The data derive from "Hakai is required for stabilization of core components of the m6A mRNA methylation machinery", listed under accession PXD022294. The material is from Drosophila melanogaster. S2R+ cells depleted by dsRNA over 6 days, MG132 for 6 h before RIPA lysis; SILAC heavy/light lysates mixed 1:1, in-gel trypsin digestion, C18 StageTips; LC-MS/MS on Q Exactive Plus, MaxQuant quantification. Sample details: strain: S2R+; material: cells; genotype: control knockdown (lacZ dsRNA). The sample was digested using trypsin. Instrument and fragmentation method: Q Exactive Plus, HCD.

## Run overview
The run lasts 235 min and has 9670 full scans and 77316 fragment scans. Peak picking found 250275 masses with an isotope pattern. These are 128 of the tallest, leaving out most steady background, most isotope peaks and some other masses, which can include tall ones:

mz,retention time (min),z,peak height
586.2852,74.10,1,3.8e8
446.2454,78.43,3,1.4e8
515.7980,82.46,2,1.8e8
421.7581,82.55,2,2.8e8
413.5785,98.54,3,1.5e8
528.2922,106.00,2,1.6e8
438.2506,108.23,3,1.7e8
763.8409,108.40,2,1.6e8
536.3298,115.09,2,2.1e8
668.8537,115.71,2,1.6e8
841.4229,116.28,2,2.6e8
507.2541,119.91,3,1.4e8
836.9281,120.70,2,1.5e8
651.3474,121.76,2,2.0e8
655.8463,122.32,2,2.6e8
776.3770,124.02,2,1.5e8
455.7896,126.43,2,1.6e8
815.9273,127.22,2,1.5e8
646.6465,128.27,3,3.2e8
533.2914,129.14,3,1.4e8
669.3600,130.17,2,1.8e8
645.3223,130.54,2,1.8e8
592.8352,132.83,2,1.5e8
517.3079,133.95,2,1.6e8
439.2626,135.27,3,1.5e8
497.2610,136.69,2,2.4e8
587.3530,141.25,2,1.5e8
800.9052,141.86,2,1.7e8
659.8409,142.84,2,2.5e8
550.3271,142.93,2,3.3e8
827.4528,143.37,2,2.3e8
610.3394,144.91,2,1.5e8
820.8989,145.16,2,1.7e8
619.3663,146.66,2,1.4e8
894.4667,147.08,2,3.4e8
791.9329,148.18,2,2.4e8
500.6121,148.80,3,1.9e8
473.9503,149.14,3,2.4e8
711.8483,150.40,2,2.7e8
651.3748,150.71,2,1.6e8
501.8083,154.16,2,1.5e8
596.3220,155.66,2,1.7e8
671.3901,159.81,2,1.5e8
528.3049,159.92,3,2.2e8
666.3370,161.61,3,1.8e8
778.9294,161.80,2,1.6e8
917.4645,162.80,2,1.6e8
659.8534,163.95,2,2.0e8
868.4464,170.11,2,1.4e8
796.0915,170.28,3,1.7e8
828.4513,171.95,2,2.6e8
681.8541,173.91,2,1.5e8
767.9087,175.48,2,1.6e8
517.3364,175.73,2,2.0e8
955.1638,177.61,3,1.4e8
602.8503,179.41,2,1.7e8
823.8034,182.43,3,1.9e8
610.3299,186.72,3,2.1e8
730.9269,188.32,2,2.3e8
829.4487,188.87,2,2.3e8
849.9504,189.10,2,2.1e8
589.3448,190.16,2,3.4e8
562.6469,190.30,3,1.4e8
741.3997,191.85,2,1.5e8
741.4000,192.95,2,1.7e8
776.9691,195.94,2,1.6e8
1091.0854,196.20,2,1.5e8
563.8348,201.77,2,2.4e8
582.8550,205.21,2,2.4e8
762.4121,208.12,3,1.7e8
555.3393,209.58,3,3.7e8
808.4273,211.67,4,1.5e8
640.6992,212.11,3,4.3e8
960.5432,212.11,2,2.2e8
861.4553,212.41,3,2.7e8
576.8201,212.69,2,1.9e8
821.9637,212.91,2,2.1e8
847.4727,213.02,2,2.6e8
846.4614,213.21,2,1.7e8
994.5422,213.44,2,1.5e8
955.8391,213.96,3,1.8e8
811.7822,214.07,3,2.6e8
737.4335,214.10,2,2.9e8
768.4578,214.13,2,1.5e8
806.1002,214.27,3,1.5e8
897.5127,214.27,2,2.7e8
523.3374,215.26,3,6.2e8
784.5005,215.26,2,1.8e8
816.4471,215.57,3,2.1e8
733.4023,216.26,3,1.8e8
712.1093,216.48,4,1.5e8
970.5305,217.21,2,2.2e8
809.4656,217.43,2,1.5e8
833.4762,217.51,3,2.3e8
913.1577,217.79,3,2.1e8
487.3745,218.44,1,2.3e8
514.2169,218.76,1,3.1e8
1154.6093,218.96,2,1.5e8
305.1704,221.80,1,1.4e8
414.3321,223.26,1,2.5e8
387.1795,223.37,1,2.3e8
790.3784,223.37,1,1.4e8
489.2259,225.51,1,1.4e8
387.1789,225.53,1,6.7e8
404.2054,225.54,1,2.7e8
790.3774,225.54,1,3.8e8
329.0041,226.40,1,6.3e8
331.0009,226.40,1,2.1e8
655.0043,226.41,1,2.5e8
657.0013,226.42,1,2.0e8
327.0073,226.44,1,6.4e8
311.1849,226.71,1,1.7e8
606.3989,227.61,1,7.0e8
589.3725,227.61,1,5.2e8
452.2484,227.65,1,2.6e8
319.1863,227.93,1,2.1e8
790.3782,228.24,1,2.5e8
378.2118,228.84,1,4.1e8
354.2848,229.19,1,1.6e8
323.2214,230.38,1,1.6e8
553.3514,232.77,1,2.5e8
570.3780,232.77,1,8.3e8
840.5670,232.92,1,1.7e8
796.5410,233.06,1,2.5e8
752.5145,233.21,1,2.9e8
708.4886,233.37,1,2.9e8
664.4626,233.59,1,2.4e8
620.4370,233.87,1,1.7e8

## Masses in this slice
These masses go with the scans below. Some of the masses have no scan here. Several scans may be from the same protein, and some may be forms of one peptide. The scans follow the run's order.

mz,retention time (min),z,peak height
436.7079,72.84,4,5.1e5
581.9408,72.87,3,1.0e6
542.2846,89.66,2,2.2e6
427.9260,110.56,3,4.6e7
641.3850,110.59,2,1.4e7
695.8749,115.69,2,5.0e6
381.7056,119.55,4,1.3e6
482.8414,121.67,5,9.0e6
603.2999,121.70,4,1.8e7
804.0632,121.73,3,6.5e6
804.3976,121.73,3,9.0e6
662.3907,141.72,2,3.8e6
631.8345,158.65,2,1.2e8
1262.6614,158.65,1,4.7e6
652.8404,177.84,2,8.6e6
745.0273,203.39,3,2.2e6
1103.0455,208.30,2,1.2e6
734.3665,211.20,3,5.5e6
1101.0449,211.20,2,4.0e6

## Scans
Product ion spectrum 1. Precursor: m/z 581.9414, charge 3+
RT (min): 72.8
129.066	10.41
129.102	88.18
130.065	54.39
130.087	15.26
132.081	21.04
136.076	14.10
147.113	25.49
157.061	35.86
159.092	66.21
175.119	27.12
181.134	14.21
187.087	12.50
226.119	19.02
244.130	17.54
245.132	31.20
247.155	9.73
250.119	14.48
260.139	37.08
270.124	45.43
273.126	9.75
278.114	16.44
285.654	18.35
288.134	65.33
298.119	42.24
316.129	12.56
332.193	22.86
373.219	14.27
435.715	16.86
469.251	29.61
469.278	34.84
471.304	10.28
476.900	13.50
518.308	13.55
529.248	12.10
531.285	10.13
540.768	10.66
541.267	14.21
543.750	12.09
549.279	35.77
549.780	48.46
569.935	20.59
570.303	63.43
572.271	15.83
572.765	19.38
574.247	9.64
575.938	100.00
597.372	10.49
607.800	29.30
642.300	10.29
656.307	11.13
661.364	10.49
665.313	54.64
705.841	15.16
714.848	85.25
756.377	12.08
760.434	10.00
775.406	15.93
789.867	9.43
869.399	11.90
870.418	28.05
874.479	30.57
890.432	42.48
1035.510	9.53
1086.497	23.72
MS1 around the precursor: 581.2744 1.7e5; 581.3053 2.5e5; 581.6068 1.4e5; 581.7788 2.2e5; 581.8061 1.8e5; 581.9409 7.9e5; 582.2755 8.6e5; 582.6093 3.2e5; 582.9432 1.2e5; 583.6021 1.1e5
Marked peaks: 575.938 [p-H2O+++], 129.102 [y1-H2O+], 714.848 [y13++], 159.092 [Imm-W], 288.134 [a2+], 570.303 [y5+], 665.313 [y12++], 298.119 [b2-H2O+], 469.251 [y4+], 607.800 [y11++], 870.418 [y8+], 147.113 [y1+], 1086.497 [y10+], 332.193 [y3+], 285.654 [y5++], 244.130 [DK internal], 435.715 [y8++], 130.087 [y1-NH3+], 705.841 [y13-H2O++], 476.900 [y13+++], 316.129 [b2+], 543.750 [y10++], 756.377 [y6+], 656.307 [y12-H2O++]
Top candidate: EWVDKSEGGWTHNAK (near certain, 99%)

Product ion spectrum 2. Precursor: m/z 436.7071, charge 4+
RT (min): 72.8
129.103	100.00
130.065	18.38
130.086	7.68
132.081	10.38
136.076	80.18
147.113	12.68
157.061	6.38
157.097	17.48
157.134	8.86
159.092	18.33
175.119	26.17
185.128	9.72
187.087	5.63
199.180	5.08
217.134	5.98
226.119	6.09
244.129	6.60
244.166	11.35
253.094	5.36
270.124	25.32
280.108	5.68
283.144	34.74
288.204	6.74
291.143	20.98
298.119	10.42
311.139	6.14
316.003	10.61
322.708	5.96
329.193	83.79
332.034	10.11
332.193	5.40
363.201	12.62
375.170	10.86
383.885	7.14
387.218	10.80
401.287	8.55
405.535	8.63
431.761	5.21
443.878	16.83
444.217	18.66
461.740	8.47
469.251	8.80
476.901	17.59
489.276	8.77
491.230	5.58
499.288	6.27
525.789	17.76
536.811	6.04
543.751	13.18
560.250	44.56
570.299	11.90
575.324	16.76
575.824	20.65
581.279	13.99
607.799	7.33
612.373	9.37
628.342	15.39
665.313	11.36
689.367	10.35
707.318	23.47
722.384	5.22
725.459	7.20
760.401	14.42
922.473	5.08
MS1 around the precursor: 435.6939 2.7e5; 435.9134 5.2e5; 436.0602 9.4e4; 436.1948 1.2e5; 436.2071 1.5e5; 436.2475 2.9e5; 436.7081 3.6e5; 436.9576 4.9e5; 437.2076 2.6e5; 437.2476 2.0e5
Same neutral mass as scan 1, in a different charge state and at about the same time. Recurring here: scan 1's y1+, y3+, y4+, y5+, y10++, y11++, y12++ and y13+++.
Marked peaks: 129.103 [y1-H2O+], 159.092 [Imm-W], 476.901 [y13+++], 443.878 [y12+++], 543.751 [y10++], 147.113 [y1+], 570.299 [y5+], 665.313 [y12++], 298.119 [b2-H2O+], 469.251 [y4+], 405.535 [y11+++], 130.086 [y1-NH3+], 607.799 [y11++], 491.230 [y9-H2O++], 332.193 [y3+]
Top candidate: EWVDKSEGGWTHNAK (near certain, 99%)
Likely co-fragmented peptide: GVVKDIIHDPGR (3+, m/z 435.91): 157.097 [b2+], 175.119 [y1+], 329.193 [y3+], 444.217 [y4+], 499.288 [b5+], 581.279 [y5+], 612.373 [b6+], 725.459 [b7+], 922.473 [y8+]

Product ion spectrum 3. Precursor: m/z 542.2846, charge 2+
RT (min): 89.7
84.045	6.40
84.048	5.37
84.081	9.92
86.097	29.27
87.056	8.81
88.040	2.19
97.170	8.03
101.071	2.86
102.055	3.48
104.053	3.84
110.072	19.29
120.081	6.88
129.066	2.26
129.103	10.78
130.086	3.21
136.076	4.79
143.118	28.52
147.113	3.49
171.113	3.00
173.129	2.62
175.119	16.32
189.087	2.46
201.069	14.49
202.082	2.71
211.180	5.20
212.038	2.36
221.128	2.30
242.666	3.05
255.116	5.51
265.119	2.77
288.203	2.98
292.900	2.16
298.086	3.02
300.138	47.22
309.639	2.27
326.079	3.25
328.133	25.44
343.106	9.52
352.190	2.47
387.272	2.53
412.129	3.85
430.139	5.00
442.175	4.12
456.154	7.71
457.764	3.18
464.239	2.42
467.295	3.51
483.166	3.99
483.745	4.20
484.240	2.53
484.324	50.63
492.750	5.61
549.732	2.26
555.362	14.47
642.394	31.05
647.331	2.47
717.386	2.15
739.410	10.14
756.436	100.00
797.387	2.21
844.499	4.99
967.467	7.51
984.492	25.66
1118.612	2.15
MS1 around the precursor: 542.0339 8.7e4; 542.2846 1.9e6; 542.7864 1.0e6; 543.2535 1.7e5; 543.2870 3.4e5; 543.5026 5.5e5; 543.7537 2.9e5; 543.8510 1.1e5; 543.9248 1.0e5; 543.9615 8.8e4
Marked peaks: 756.436 [y7+], 484.324 [y4+], 300.138 [a2+], 642.394 [y6+], 86.097 [Imm-L/I], 984.492 [y8+], 328.133 [b2+], 175.119 [y1+], 555.362 [y5+], 739.410 [y7-NH3+], 343.106 [C[Nethylmaleimide]N internal], 87.056 [Imm-N], 967.467 [y8-NH3+], 492.750 [y8++], 430.139 [C[Nethylmaleimide]NS internal], 483.745 [y8-H2O++], 442.175 [b3+], 412.129 [C[Nethylmaleimide]NS-H2O internal], 467.295 [y4-NH3+], 242.666 [y4++], 288.203 [y2+], 202.082 [NS internal], 484.240 [y8-NH3++], 387.272 [y3+]
Top candidate: VC[Nethylmaleimide]NSAPVLR (near certain, 99%)

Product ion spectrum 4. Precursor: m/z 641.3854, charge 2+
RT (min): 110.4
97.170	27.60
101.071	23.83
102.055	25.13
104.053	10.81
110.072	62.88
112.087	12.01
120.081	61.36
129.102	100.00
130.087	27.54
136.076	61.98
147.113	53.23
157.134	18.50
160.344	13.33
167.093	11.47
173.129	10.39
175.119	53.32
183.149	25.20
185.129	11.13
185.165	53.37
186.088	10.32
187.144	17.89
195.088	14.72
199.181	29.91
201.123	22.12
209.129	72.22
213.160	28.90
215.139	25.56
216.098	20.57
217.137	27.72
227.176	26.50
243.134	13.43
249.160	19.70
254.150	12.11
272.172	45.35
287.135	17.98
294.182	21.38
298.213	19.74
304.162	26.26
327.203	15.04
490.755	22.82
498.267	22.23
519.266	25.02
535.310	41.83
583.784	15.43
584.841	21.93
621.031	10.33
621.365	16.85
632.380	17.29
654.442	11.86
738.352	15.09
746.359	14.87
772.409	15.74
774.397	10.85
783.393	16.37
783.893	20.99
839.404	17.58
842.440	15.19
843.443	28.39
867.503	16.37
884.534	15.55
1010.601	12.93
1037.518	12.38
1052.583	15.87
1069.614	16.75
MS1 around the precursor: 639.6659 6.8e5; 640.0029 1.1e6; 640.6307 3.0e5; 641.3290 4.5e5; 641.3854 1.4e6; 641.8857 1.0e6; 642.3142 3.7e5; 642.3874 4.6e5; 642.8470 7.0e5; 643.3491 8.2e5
Marked peaks: 185.165 [a2+], 175.119 [y1+], 272.172 [y2+], 535.310 [y9++], 213.160 [b2+], 102.055 [Imm-E], 584.841 [y10++], 287.135 [NAT internal], 632.380 [p-H2O++], 1069.614 [y9+], 867.503 [y7-NH3+], 1052.583 [y9-NH3+], 884.534 [y7+], 327.203 [b3+], 1010.601 [b9+], 112.087 [Imm-R-NH3], 654.442 [y5+]
Top candidate: LVNATELIRPR (near certain, 99%)

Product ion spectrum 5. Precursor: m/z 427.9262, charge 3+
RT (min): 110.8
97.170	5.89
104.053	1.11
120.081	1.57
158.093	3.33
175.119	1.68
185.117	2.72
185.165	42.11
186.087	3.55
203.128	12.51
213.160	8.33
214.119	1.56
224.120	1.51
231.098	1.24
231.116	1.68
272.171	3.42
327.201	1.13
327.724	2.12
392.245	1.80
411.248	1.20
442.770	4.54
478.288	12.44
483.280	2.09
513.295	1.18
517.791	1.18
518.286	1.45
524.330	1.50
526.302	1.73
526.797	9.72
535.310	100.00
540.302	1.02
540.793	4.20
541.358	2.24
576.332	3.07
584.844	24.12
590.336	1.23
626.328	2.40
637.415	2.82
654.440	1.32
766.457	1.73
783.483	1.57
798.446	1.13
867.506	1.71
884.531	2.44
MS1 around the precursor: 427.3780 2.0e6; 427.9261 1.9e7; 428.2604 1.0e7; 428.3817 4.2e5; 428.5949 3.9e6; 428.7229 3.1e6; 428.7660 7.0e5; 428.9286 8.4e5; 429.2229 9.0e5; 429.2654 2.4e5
Same neutral mass as scan 4, at another charge and at about the same time. Shared peaks include that scan's b2+, b3+, y1+, y2+, y5+, y7+, y9++ and y10++.
Marked peaks: 535.310 [y9++], 185.165 [a2+], 584.844 [y10++], 478.288 [y8++], 526.797 [y9-NH3++], 213.160 [b2+], 442.770 [y7++], 186.087 [NA internal], 272.171 [y2+], 158.093 [y1-NH3+], 576.332 [y10-NH3++], 637.415 [y5-NH3+], 884.531 [y7+], 541.358 [y4+], 327.724 [y5++], 392.245 [y6++], 526.302 [y9-H2O++], 766.457 [y6-NH3+], 867.506 [y7-NH3+], 175.119 [y1+], 783.483 [y6+], 214.119 [VN internal], 524.330 [y4-NH3+], 654.440 [y5+], 231.098 [TE internal], 411.248 [y3-NH3+], 327.201 [b3+]
Top candidate: LVNATELIRPR (near certain, 99%)

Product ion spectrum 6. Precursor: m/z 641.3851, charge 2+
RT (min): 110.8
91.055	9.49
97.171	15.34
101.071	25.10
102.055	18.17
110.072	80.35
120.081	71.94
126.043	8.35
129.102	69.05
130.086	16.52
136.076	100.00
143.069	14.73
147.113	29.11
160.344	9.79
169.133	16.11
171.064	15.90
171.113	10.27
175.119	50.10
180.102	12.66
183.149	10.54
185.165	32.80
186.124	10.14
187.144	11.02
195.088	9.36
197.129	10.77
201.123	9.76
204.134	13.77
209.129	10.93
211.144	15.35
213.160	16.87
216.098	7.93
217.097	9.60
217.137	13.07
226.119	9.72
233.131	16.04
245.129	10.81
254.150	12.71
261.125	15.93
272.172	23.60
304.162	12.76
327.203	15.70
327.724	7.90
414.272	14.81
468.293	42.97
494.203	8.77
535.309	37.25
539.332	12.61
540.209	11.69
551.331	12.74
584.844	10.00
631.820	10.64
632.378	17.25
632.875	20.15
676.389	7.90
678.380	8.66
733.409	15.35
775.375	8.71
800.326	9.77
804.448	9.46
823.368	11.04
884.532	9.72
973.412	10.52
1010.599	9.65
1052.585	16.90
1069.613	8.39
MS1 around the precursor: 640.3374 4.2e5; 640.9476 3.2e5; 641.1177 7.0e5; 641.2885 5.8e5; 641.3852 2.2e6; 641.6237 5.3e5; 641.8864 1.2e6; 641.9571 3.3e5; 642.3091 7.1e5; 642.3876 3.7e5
Same precursor as scan 4 and at about the same time. The peaks in common include that scan's b3+, b9+, y1+, y2+, y7+, y9+, y9++ and y10++.
Marked peaks: 175.119 [y1+], 535.309 [y9++], 185.165 [a2+], 272.172 [y2+], 632.875 [p-NH3++], 102.055 [Imm-E], 632.378 [p-H2O++], 1052.585 [y9-NH3+], 213.160 [b2+], 327.203 [b3+], 584.844 [y10++], 884.532 [y7+], 1010.599 [b9+], 1069.613 [y9+], 327.724 [y5++]
Top candidate: LVNATELIRPR (near certain, 99%)

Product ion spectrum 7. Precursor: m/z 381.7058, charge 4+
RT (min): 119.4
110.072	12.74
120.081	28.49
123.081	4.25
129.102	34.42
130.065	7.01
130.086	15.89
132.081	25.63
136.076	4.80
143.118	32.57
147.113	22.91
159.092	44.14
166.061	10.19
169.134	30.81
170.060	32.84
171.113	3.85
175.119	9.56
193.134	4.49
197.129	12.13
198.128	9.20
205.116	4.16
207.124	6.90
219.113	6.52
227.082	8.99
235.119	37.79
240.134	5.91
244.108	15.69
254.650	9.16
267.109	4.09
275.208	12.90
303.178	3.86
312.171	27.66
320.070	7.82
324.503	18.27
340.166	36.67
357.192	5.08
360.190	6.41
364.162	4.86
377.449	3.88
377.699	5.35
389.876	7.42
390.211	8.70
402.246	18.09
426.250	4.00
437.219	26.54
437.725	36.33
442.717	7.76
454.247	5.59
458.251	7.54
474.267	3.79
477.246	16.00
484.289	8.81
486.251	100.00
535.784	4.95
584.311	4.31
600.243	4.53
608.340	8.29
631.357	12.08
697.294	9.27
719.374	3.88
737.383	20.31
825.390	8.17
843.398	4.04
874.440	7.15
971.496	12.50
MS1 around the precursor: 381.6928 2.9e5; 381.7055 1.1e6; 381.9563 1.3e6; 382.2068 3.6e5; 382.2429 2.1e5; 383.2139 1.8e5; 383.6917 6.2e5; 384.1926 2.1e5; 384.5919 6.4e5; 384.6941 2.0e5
Marked peaks: 486.251 [y8++], 159.092 [Imm-W], 235.119 [PH internal], 437.725 [y7++], 129.102 [y1-H2O+], 143.118 [GI-CO internal], 169.134 [PV-CO internal], 120.081 [Imm-F], 147.113 [y1+], 737.383 [y6+], 324.503 [y8+++], 477.246 [y8-H2O++], 130.086 [y1-NH3+], 244.108 [b2+], 275.208 [y2+], 110.072 [Imm-H], 971.496 [y8+], 197.129 [PV internal], 697.294 [PHEGFE internal], 390.211 [y10+++ isotope], 608.340 [y5+], 389.876 [y10+++], 874.440 [y7+], 207.124 [PH-CO internal], 360.190 [y6-H2O++], 454.247 [b4+], 377.699 [p-NH3++++ isotope], 357.192 [b3+], 535.784 [y9++], 364.162 [PHE internal], 584.311 [y10++], 267.109 [HE internal], 426.250 [a4+], 377.449 [p-NH3++++], 719.374 [y6-H2O+], 171.113 [GI internal]
Top candidate: WGIPVPHEGFEKK (near certain, 99%)

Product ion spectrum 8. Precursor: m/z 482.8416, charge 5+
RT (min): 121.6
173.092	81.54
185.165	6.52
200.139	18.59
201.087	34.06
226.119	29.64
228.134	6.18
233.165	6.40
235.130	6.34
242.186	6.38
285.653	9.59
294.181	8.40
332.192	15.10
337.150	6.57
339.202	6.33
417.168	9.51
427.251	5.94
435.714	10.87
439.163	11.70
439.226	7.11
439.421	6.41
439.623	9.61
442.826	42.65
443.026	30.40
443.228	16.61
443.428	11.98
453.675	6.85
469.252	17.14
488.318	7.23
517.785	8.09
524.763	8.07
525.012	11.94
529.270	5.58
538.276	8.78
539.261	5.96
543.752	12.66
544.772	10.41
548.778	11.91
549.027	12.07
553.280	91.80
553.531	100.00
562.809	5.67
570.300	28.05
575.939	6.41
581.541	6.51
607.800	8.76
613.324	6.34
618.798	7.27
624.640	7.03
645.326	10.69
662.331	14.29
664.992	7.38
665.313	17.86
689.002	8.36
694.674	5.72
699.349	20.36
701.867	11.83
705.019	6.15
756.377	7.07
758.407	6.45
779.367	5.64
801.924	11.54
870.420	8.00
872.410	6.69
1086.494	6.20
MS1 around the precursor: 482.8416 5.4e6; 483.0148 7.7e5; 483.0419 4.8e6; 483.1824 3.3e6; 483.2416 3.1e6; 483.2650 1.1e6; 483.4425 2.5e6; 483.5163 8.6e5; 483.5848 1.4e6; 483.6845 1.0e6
Compared with scan 1, this peptide measures about 666.37 Da heavier. The peaks in common include that scan's y5++, y6+, y8+, y8++, y10+, y10++, y11++ and y12++.
Marked peaks: 173.092 [a2+], 442.826 [y19^5], 201.087 [b2+], 443.026 [y19^5 isotope], 226.119 [PQ internal], 570.300 [y5+], 200.139 [y2-H2O+], 665.313 [y12++], 469.252 [y4+], 443.228 [y19^5 2nd isotope], 332.192 [y3+], 662.331 [y17+++], 543.752 [y10++], 443.428 [y19^5 3rd isotope], 435.714 [y8++], 285.653 [y5++], 607.800 [y11++], 870.420 [y8+], 756.377 [y6+], 624.640 [y16+++], 872.410 [y15++], 242.186 [LK internal], 235.130 [y4++], 339.202 [PQL internal], 1086.494 [y10+], 705.019 [y18+++]
Top candidate: AEPQLKEWVDKSEGGWTHNAK (near certain, 99%)

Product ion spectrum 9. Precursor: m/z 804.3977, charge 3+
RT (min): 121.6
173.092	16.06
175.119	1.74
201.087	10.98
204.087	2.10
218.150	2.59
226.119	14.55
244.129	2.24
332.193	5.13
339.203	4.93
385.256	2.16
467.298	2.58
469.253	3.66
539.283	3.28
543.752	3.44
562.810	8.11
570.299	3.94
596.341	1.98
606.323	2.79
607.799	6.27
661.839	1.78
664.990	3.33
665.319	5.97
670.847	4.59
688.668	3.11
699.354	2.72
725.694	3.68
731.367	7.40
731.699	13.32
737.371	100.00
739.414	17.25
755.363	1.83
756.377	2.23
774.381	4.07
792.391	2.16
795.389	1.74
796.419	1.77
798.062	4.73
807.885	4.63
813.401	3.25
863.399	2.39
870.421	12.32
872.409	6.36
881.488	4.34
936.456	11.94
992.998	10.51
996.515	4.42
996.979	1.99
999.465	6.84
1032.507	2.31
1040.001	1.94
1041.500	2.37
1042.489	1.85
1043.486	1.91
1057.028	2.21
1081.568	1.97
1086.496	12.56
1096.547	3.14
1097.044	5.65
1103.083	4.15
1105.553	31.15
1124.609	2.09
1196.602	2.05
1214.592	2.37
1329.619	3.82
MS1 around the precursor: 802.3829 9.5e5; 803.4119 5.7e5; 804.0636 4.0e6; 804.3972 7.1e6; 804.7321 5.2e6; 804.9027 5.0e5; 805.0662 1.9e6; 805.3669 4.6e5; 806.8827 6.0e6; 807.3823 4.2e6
Marked peaks: 737.371 [y19+++], 1105.553 [y19++], 173.092 [a2+], 226.119 [PQ internal], 1086.496 [y10+], 870.421 [y8+], 936.456 [y16++], 201.087 [b2+], 992.998 [y17++], 999.465 [y9+], 872.409 [y15++], 607.799 [y11++], 665.319 [y12++], 1097.044 [y19-NH3++], 332.193 [y3+], 339.203 [PQL internal], 798.062 [p-H2O+++], 807.885 [y14++], 570.299 [y5+], 1329.619 [y12+], 469.253 [y4+], 543.752 [y10++], 539.283 [b5+], 813.401 [y7+], 1096.547 [y19-H2O++], 218.150 [y2+], 467.298 [PQLK internal], 863.399 [y15-H2O++], 1214.592 [y11+], 244.129 [DK internal], 756.377 [y6+], 1057.028 [y18++], 1196.602 [b10+], 596.341 [PQLKE internal], 1081.568 [b9+], 1040.001 [b18++], 796.419 [b7+], 795.389 [y7-H2O+]
Top candidate: AEPQLKEWVDKSEGGWTHNAK picked at isotope +1 (near certain, 99%)

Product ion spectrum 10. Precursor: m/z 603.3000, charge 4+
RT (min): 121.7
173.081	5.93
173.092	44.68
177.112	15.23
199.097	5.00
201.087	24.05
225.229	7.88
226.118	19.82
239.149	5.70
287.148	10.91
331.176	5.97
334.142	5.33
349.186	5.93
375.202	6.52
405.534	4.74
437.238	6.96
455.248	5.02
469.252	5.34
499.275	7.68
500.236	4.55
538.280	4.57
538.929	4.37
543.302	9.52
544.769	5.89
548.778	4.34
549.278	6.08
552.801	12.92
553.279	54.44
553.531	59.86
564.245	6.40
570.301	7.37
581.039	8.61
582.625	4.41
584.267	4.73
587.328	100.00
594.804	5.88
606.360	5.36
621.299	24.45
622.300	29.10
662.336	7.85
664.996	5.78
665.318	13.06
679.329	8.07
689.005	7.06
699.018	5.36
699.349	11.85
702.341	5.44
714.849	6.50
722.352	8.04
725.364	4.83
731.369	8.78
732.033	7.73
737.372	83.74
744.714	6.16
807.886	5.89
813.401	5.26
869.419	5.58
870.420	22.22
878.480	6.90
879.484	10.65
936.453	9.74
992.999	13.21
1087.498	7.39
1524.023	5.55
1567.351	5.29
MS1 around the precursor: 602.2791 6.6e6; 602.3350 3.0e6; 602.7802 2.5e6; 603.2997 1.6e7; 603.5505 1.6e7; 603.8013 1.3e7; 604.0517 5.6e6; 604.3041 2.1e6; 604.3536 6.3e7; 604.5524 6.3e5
Same neutral mass as scan 8, in a different charge state and at about the same time. Shared peaks include scan 8's b2+, y4+, y5+, y8+, y12++ and y17+++.
Marked peaks: 737.372 [y19+++], 553.279 [y5-NH3+], 173.092 [a2+], 201.087 [b2+], 870.420 [y8+], 992.999 [y17++], 665.318 [y12++], 936.453 [y16++], 662.336 [y17+++], 570.301 [y5+], 714.849 [y13++], 807.886 [y14++], 469.252 [y4+], 813.401 [y7+], 405.534 [y11+++], 500.236 [y9++], 538.929 [y14+++]
Top candidate: AEPQLKEWVDKSEGGWTHNAK (near certain, 99%)

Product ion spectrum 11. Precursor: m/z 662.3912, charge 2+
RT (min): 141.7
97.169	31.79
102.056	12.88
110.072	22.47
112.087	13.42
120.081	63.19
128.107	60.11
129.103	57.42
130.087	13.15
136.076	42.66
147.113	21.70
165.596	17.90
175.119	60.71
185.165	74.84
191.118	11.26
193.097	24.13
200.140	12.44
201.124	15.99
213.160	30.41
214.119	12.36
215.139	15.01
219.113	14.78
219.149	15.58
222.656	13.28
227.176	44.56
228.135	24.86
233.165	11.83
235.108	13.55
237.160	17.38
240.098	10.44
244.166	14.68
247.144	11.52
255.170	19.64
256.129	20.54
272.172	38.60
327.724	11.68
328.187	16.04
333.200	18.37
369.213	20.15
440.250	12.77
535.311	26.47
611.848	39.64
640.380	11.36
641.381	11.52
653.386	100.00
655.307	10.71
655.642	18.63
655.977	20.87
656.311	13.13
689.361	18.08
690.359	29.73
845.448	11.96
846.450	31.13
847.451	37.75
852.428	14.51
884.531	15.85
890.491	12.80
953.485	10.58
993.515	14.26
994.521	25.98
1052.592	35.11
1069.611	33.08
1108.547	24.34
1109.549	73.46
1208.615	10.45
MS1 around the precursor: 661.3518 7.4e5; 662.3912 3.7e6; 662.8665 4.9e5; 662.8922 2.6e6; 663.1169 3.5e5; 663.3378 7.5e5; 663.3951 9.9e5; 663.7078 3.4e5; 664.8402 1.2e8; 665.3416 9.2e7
Compared with scan 5, this peptide measures about 42.01 Da heavier. The peaks in common include that scan's y1+, y2+, y5++, y7+ and y9++. Moved by the same mass: scan 5's b2+ to 255.170, b3+ to 369.213.
Marked peaks: 653.386 [p-H2O++], 175.119 [y1+], 128.107 [a1+], 227.176 [a2+], 272.172 [y2+], 1069.611 [y9+], 535.311 [y9++], 369.213 [b3+], 255.170 [b2+], 237.160 [b2-H2O+], 884.531 [y7+], 112.087 [Imm-R-NH3], 102.056 [Imm-E], 440.250 [b4+], 327.724 [y5++]
Top candidate: [Acetyl]-LVNATELIRPR (very likely, 85%); alternatively something unlisted (long shot, 15%)

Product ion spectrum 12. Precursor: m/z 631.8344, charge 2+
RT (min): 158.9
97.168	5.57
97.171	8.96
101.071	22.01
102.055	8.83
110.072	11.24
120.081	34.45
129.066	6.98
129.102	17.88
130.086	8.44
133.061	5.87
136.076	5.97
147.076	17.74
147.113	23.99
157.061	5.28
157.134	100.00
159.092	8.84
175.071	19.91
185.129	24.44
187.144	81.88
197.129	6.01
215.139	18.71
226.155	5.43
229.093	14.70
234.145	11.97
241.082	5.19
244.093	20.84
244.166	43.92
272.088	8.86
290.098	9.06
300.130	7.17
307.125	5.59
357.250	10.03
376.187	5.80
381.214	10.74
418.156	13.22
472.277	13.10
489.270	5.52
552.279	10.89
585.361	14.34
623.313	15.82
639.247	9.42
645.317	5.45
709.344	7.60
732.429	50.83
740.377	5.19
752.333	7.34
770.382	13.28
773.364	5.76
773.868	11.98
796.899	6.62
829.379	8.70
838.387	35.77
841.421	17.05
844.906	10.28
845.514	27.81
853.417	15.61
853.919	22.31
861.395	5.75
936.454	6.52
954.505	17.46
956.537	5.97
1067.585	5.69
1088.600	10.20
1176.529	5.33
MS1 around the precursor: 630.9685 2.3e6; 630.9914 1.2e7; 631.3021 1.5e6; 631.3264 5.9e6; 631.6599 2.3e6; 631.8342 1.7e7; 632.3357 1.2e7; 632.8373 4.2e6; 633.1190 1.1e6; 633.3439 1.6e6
Marked peaks: 732.429 [y6+], 244.166 [y2+], 120.081 [Imm-F], 845.514 [y7+], 147.113 [y1+], 101.071 [Imm-Q], 175.071 [b2+], 129.102 [y1-H2O+], 147.076 [a2+], 585.361 [y5+], 418.156 [b4+], 472.277 [y4+], 1088.600 [y9+], 357.250 [y3+], 290.098 [b3+], 272.088 [b3-H2O+], 130.086 [y1-NH3+], 956.537 [y8-NH3+], 376.187 [FID internal], 489.270 [LFID internal], 226.155 [y2-H2O+], 157.061 [b2-H2O+]
Top candidate: SSDQLFIDLPK (near certain, 99%)

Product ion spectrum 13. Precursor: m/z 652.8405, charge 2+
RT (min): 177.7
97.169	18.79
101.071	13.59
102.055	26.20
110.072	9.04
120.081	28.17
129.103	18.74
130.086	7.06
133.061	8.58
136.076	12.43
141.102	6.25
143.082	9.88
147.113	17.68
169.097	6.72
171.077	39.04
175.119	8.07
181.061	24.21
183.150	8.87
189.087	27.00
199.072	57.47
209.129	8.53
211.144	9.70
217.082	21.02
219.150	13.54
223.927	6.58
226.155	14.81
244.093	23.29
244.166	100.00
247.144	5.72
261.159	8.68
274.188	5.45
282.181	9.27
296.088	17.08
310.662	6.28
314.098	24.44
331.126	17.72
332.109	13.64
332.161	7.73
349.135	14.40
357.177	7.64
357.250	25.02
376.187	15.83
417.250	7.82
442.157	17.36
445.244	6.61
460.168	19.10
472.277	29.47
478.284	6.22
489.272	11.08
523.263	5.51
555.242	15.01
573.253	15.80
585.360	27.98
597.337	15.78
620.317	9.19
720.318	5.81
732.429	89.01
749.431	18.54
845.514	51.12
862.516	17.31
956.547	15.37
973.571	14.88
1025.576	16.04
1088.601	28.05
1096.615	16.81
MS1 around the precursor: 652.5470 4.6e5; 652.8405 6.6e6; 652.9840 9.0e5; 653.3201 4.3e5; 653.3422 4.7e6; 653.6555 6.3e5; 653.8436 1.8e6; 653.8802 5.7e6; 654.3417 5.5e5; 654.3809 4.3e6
Relative to scan 12, this peptide measures about 42.01 Da heavier. Recurring here: that scan's y1+, y2+, y3+, y4+, y5+, y6+, y7+ and y9+. Shifted by that mass: that scan's b2+ to 217.082, b3+ to 332.109, b4+ to 460.168.
Marked peaks: 244.166 [y2+], 732.429 [y6+], 199.072 [b2-H2O+], 845.514 [y7+], 472.277 [y4+], 120.081 [Imm-F], 1088.601 [y9+], 585.360 [y5+], 189.087 [a2+], 102.055 [a1+], 357.250 [y3+], 314.098 [b3-H2O+], 244.093 [DQ internal], 217.082 [b2+], 460.168 [b4+], 129.103 [y1-H2O+], 331.126 [SDQ internal], 147.113 [y1+], 442.157 [b4-H2O+], 376.187 [FID internal], 573.253 [b5+], 956.547 [y8-NH3+], 555.242 [b5-H2O+], 973.571 [y8+], 226.155 [y2-H2O+], 332.109 [b3+], 101.071 [Imm-Q], 489.272 [LFID internal], 211.144 [LP internal], 183.150 [LP-CO internal], 261.159 [LF internal], 357.177 [DQL internal], 130.086 [y1-NH3+], 478.284 [y8-H2O++], 720.318 [b6+]
Top candidate: [Acetyl]-SSDQLFIDLPK (very likely, 85%); alternatively something unlisted (long shot, 15%)

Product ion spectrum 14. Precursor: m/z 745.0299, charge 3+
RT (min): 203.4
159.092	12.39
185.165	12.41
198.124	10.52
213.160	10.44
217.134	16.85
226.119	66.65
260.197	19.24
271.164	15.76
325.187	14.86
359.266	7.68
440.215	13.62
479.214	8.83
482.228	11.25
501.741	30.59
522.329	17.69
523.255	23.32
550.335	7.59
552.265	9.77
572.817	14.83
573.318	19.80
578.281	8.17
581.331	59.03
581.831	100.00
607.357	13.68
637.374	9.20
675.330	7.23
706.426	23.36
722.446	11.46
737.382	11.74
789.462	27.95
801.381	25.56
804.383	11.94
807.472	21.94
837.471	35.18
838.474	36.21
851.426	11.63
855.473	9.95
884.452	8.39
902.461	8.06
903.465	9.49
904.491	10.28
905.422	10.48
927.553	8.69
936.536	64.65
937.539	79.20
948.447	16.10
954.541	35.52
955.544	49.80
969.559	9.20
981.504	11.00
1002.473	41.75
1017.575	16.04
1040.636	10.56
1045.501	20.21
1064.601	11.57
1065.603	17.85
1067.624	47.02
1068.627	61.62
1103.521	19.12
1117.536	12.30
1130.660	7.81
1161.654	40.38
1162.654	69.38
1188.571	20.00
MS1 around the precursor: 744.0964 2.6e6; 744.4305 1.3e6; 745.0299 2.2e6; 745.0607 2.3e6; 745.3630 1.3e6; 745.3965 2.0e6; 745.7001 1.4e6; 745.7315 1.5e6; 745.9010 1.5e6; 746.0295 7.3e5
Marked peaks: 801.381 [y7+], 523.255 [y9++], 1045.501 [y9+], 1188.571 [b9+], 948.447 [y8+], 159.092 [Imm-W], 1117.536 [b8+], 737.382 [y7-CH4SO+], 482.228 [y4+], 981.504 [y9-CH4SO+], 637.374 [b5+], 884.452 [y8-CH4SO+]
Top candidate: KVFYVW[Dioxidation]FDAPFGYVSM[Oxidation]TK (long shot, 35%); alternatively something unlisted (likely, 65%)

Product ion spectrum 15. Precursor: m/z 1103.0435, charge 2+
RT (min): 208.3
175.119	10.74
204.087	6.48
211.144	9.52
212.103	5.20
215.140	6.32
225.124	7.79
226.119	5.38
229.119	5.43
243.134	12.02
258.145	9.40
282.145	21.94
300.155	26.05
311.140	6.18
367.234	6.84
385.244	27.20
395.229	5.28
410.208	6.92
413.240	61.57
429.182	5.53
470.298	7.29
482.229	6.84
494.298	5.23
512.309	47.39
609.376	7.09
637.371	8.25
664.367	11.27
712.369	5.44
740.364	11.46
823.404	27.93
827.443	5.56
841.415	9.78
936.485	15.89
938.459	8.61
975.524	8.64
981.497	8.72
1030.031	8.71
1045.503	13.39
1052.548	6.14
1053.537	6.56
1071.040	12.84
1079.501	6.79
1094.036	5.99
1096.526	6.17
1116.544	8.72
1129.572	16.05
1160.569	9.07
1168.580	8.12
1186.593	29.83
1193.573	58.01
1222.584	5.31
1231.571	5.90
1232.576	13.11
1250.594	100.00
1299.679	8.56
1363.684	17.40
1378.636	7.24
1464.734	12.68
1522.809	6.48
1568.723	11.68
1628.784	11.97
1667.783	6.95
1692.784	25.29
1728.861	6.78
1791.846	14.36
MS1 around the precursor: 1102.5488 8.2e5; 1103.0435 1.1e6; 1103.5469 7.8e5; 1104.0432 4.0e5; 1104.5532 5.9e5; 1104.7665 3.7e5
Marked peaks: 1045.503 [y9+], 1071.040 [p-CH4SO++], 1568.723 [y13+], 211.144 [b2-NH3+], 1160.569 [b9+], 1116.544 [y10+], 637.371 [b5+], 1378.636 [y12+], 609.376 [a5+], 1667.783 [y14+], 482.229 [y4+], 1052.548 [y10-CH4SO+], 1094.036 [p-H2O++], 1231.571 [y11+], 827.443 [b6+]
Top candidate: KVFYVW[Trp->Kynurenin]FDAPFGYVSM[Oxidation]TK (toss-up, 40%); alternatively something unlisted (toss-up, 60%)

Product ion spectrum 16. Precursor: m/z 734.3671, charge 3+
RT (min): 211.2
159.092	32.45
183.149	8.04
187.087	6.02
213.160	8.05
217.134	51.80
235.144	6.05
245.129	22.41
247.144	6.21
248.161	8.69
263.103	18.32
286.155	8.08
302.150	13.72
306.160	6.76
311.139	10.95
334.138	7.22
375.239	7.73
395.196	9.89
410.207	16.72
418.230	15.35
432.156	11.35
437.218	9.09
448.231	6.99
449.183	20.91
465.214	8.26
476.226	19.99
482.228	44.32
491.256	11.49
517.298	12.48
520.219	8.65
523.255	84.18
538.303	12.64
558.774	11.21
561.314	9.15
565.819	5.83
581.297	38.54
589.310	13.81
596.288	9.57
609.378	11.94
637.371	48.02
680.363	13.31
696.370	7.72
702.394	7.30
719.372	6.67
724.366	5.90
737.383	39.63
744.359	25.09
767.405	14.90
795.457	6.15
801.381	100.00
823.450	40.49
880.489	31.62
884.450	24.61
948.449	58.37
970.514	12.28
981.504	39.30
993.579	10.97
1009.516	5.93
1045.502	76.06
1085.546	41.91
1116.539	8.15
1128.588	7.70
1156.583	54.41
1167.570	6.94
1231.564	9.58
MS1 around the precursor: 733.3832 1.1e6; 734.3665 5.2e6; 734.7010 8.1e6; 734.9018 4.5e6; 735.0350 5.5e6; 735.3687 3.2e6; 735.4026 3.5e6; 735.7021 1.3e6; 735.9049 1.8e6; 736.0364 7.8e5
Marked peaks: 801.381 [y7+], 523.255 [y9++], 1045.502 [y9+], 948.449 [y8+], 1156.583 [b9+], 217.134 [PF-CO internal], 637.371 [b5+], 482.228 [y4+], 1085.546 [b8+], 823.450 [b6+], 737.383 [y7-CH4SO+], 981.504 [y9-CH4SO+], 581.297 [y5+], 159.092 [Imm-W], 744.359 [y6+], 884.450 [y8-CH4SO+], 245.129 [PF internal], 449.183 [WFD internal], 263.103 [FD internal], 410.207 [VFY internal], 418.230 [y4-CH4SO+], 302.150 [PFG internal], 680.363 [y6-CH4SO+], 538.303 [b4+], 517.298 [y5-CH4SO+], 970.514 [b7+], 609.378 [a5+], 491.256 [y9-CH4SO++], 558.774 [y10++], 311.139 [FY internal], 395.196 [y3+], 1231.564 [y11+], 596.288 [FYVW internal], 248.161 [y2+], 520.219 [WFDA internal], 465.214 [PFGY internal], 1116.539 [y10+], 286.155 [VW internal], 375.239 [b3+], 1128.588 [a9+], 334.138 [FDA internal], 1167.570 [y11-CH4SO+], 247.144 [VF internal], 795.457 [a6+]
Top candidate: KVFYVWFDAPFGYVSM[Oxidation]TK (near certain, 99%)

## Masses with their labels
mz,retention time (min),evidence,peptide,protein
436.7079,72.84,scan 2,EWVDKSEGGWTHNAK,MetRS
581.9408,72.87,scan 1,EWVDKSEGGWTHNAK,MetRS
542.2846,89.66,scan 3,VC[Nethylmaleimide]NSAPVLR,MetRS
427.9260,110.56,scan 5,LVNATELIRPR,MetRS
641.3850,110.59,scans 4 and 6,LVNATELIRPR,MetRS
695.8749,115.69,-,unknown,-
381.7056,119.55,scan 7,WGIPVPHEGFEKK,MetRS
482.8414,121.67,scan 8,AEPQLKEWVDKSEGGWTHNAK,MetRS
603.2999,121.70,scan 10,AEPQLKEWVDKSEGGWTHNAK,MetRS
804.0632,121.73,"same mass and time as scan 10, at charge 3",AEPQLKEWVDKSEGGWTHNAK,MetRS
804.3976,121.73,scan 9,AEPQLKEWVDKSEGGWTHNAK picked at isotope +1,MetRS
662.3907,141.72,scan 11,[Acetyl]-LVNATELIRPR,MetRS
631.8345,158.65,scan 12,SSDQLFIDLPK,MetRS
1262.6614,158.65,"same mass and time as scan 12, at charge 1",SSDQLFIDLPK,MetRS
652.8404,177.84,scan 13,[Acetyl]-SSDQLFIDLPK,MetRS
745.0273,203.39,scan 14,KVFYVW[Dioxidation]FDAPFGYVSM[Oxidation]TK (only a guess),"MetRS, if the peptide is right"
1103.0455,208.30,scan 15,KVFYVW[Trp->Kynurenin]FDAPFGYVSM[Oxidation]TK (only a guess),"MetRS, if the peptide is right"
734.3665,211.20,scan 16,KVFYVWFDAPFGYVSM[Oxidation]TK,MetRS
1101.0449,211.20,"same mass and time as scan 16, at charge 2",KVFYVWFDAPFGYVSM[Oxidation]TK,MetRS

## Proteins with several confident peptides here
- Scans 1, 2, 3, 4, 5, 6, 7, 8, 9, 10, 11, 12, 13 and 16: 7 peptides of Methionine--tRNA ligase, cytoplasmic (MetRS, A1ZBE9). These scans cover residues 416-426, 429-469 and 491-520 of its 1022 residues. Scans 14 and 15 may belong here too.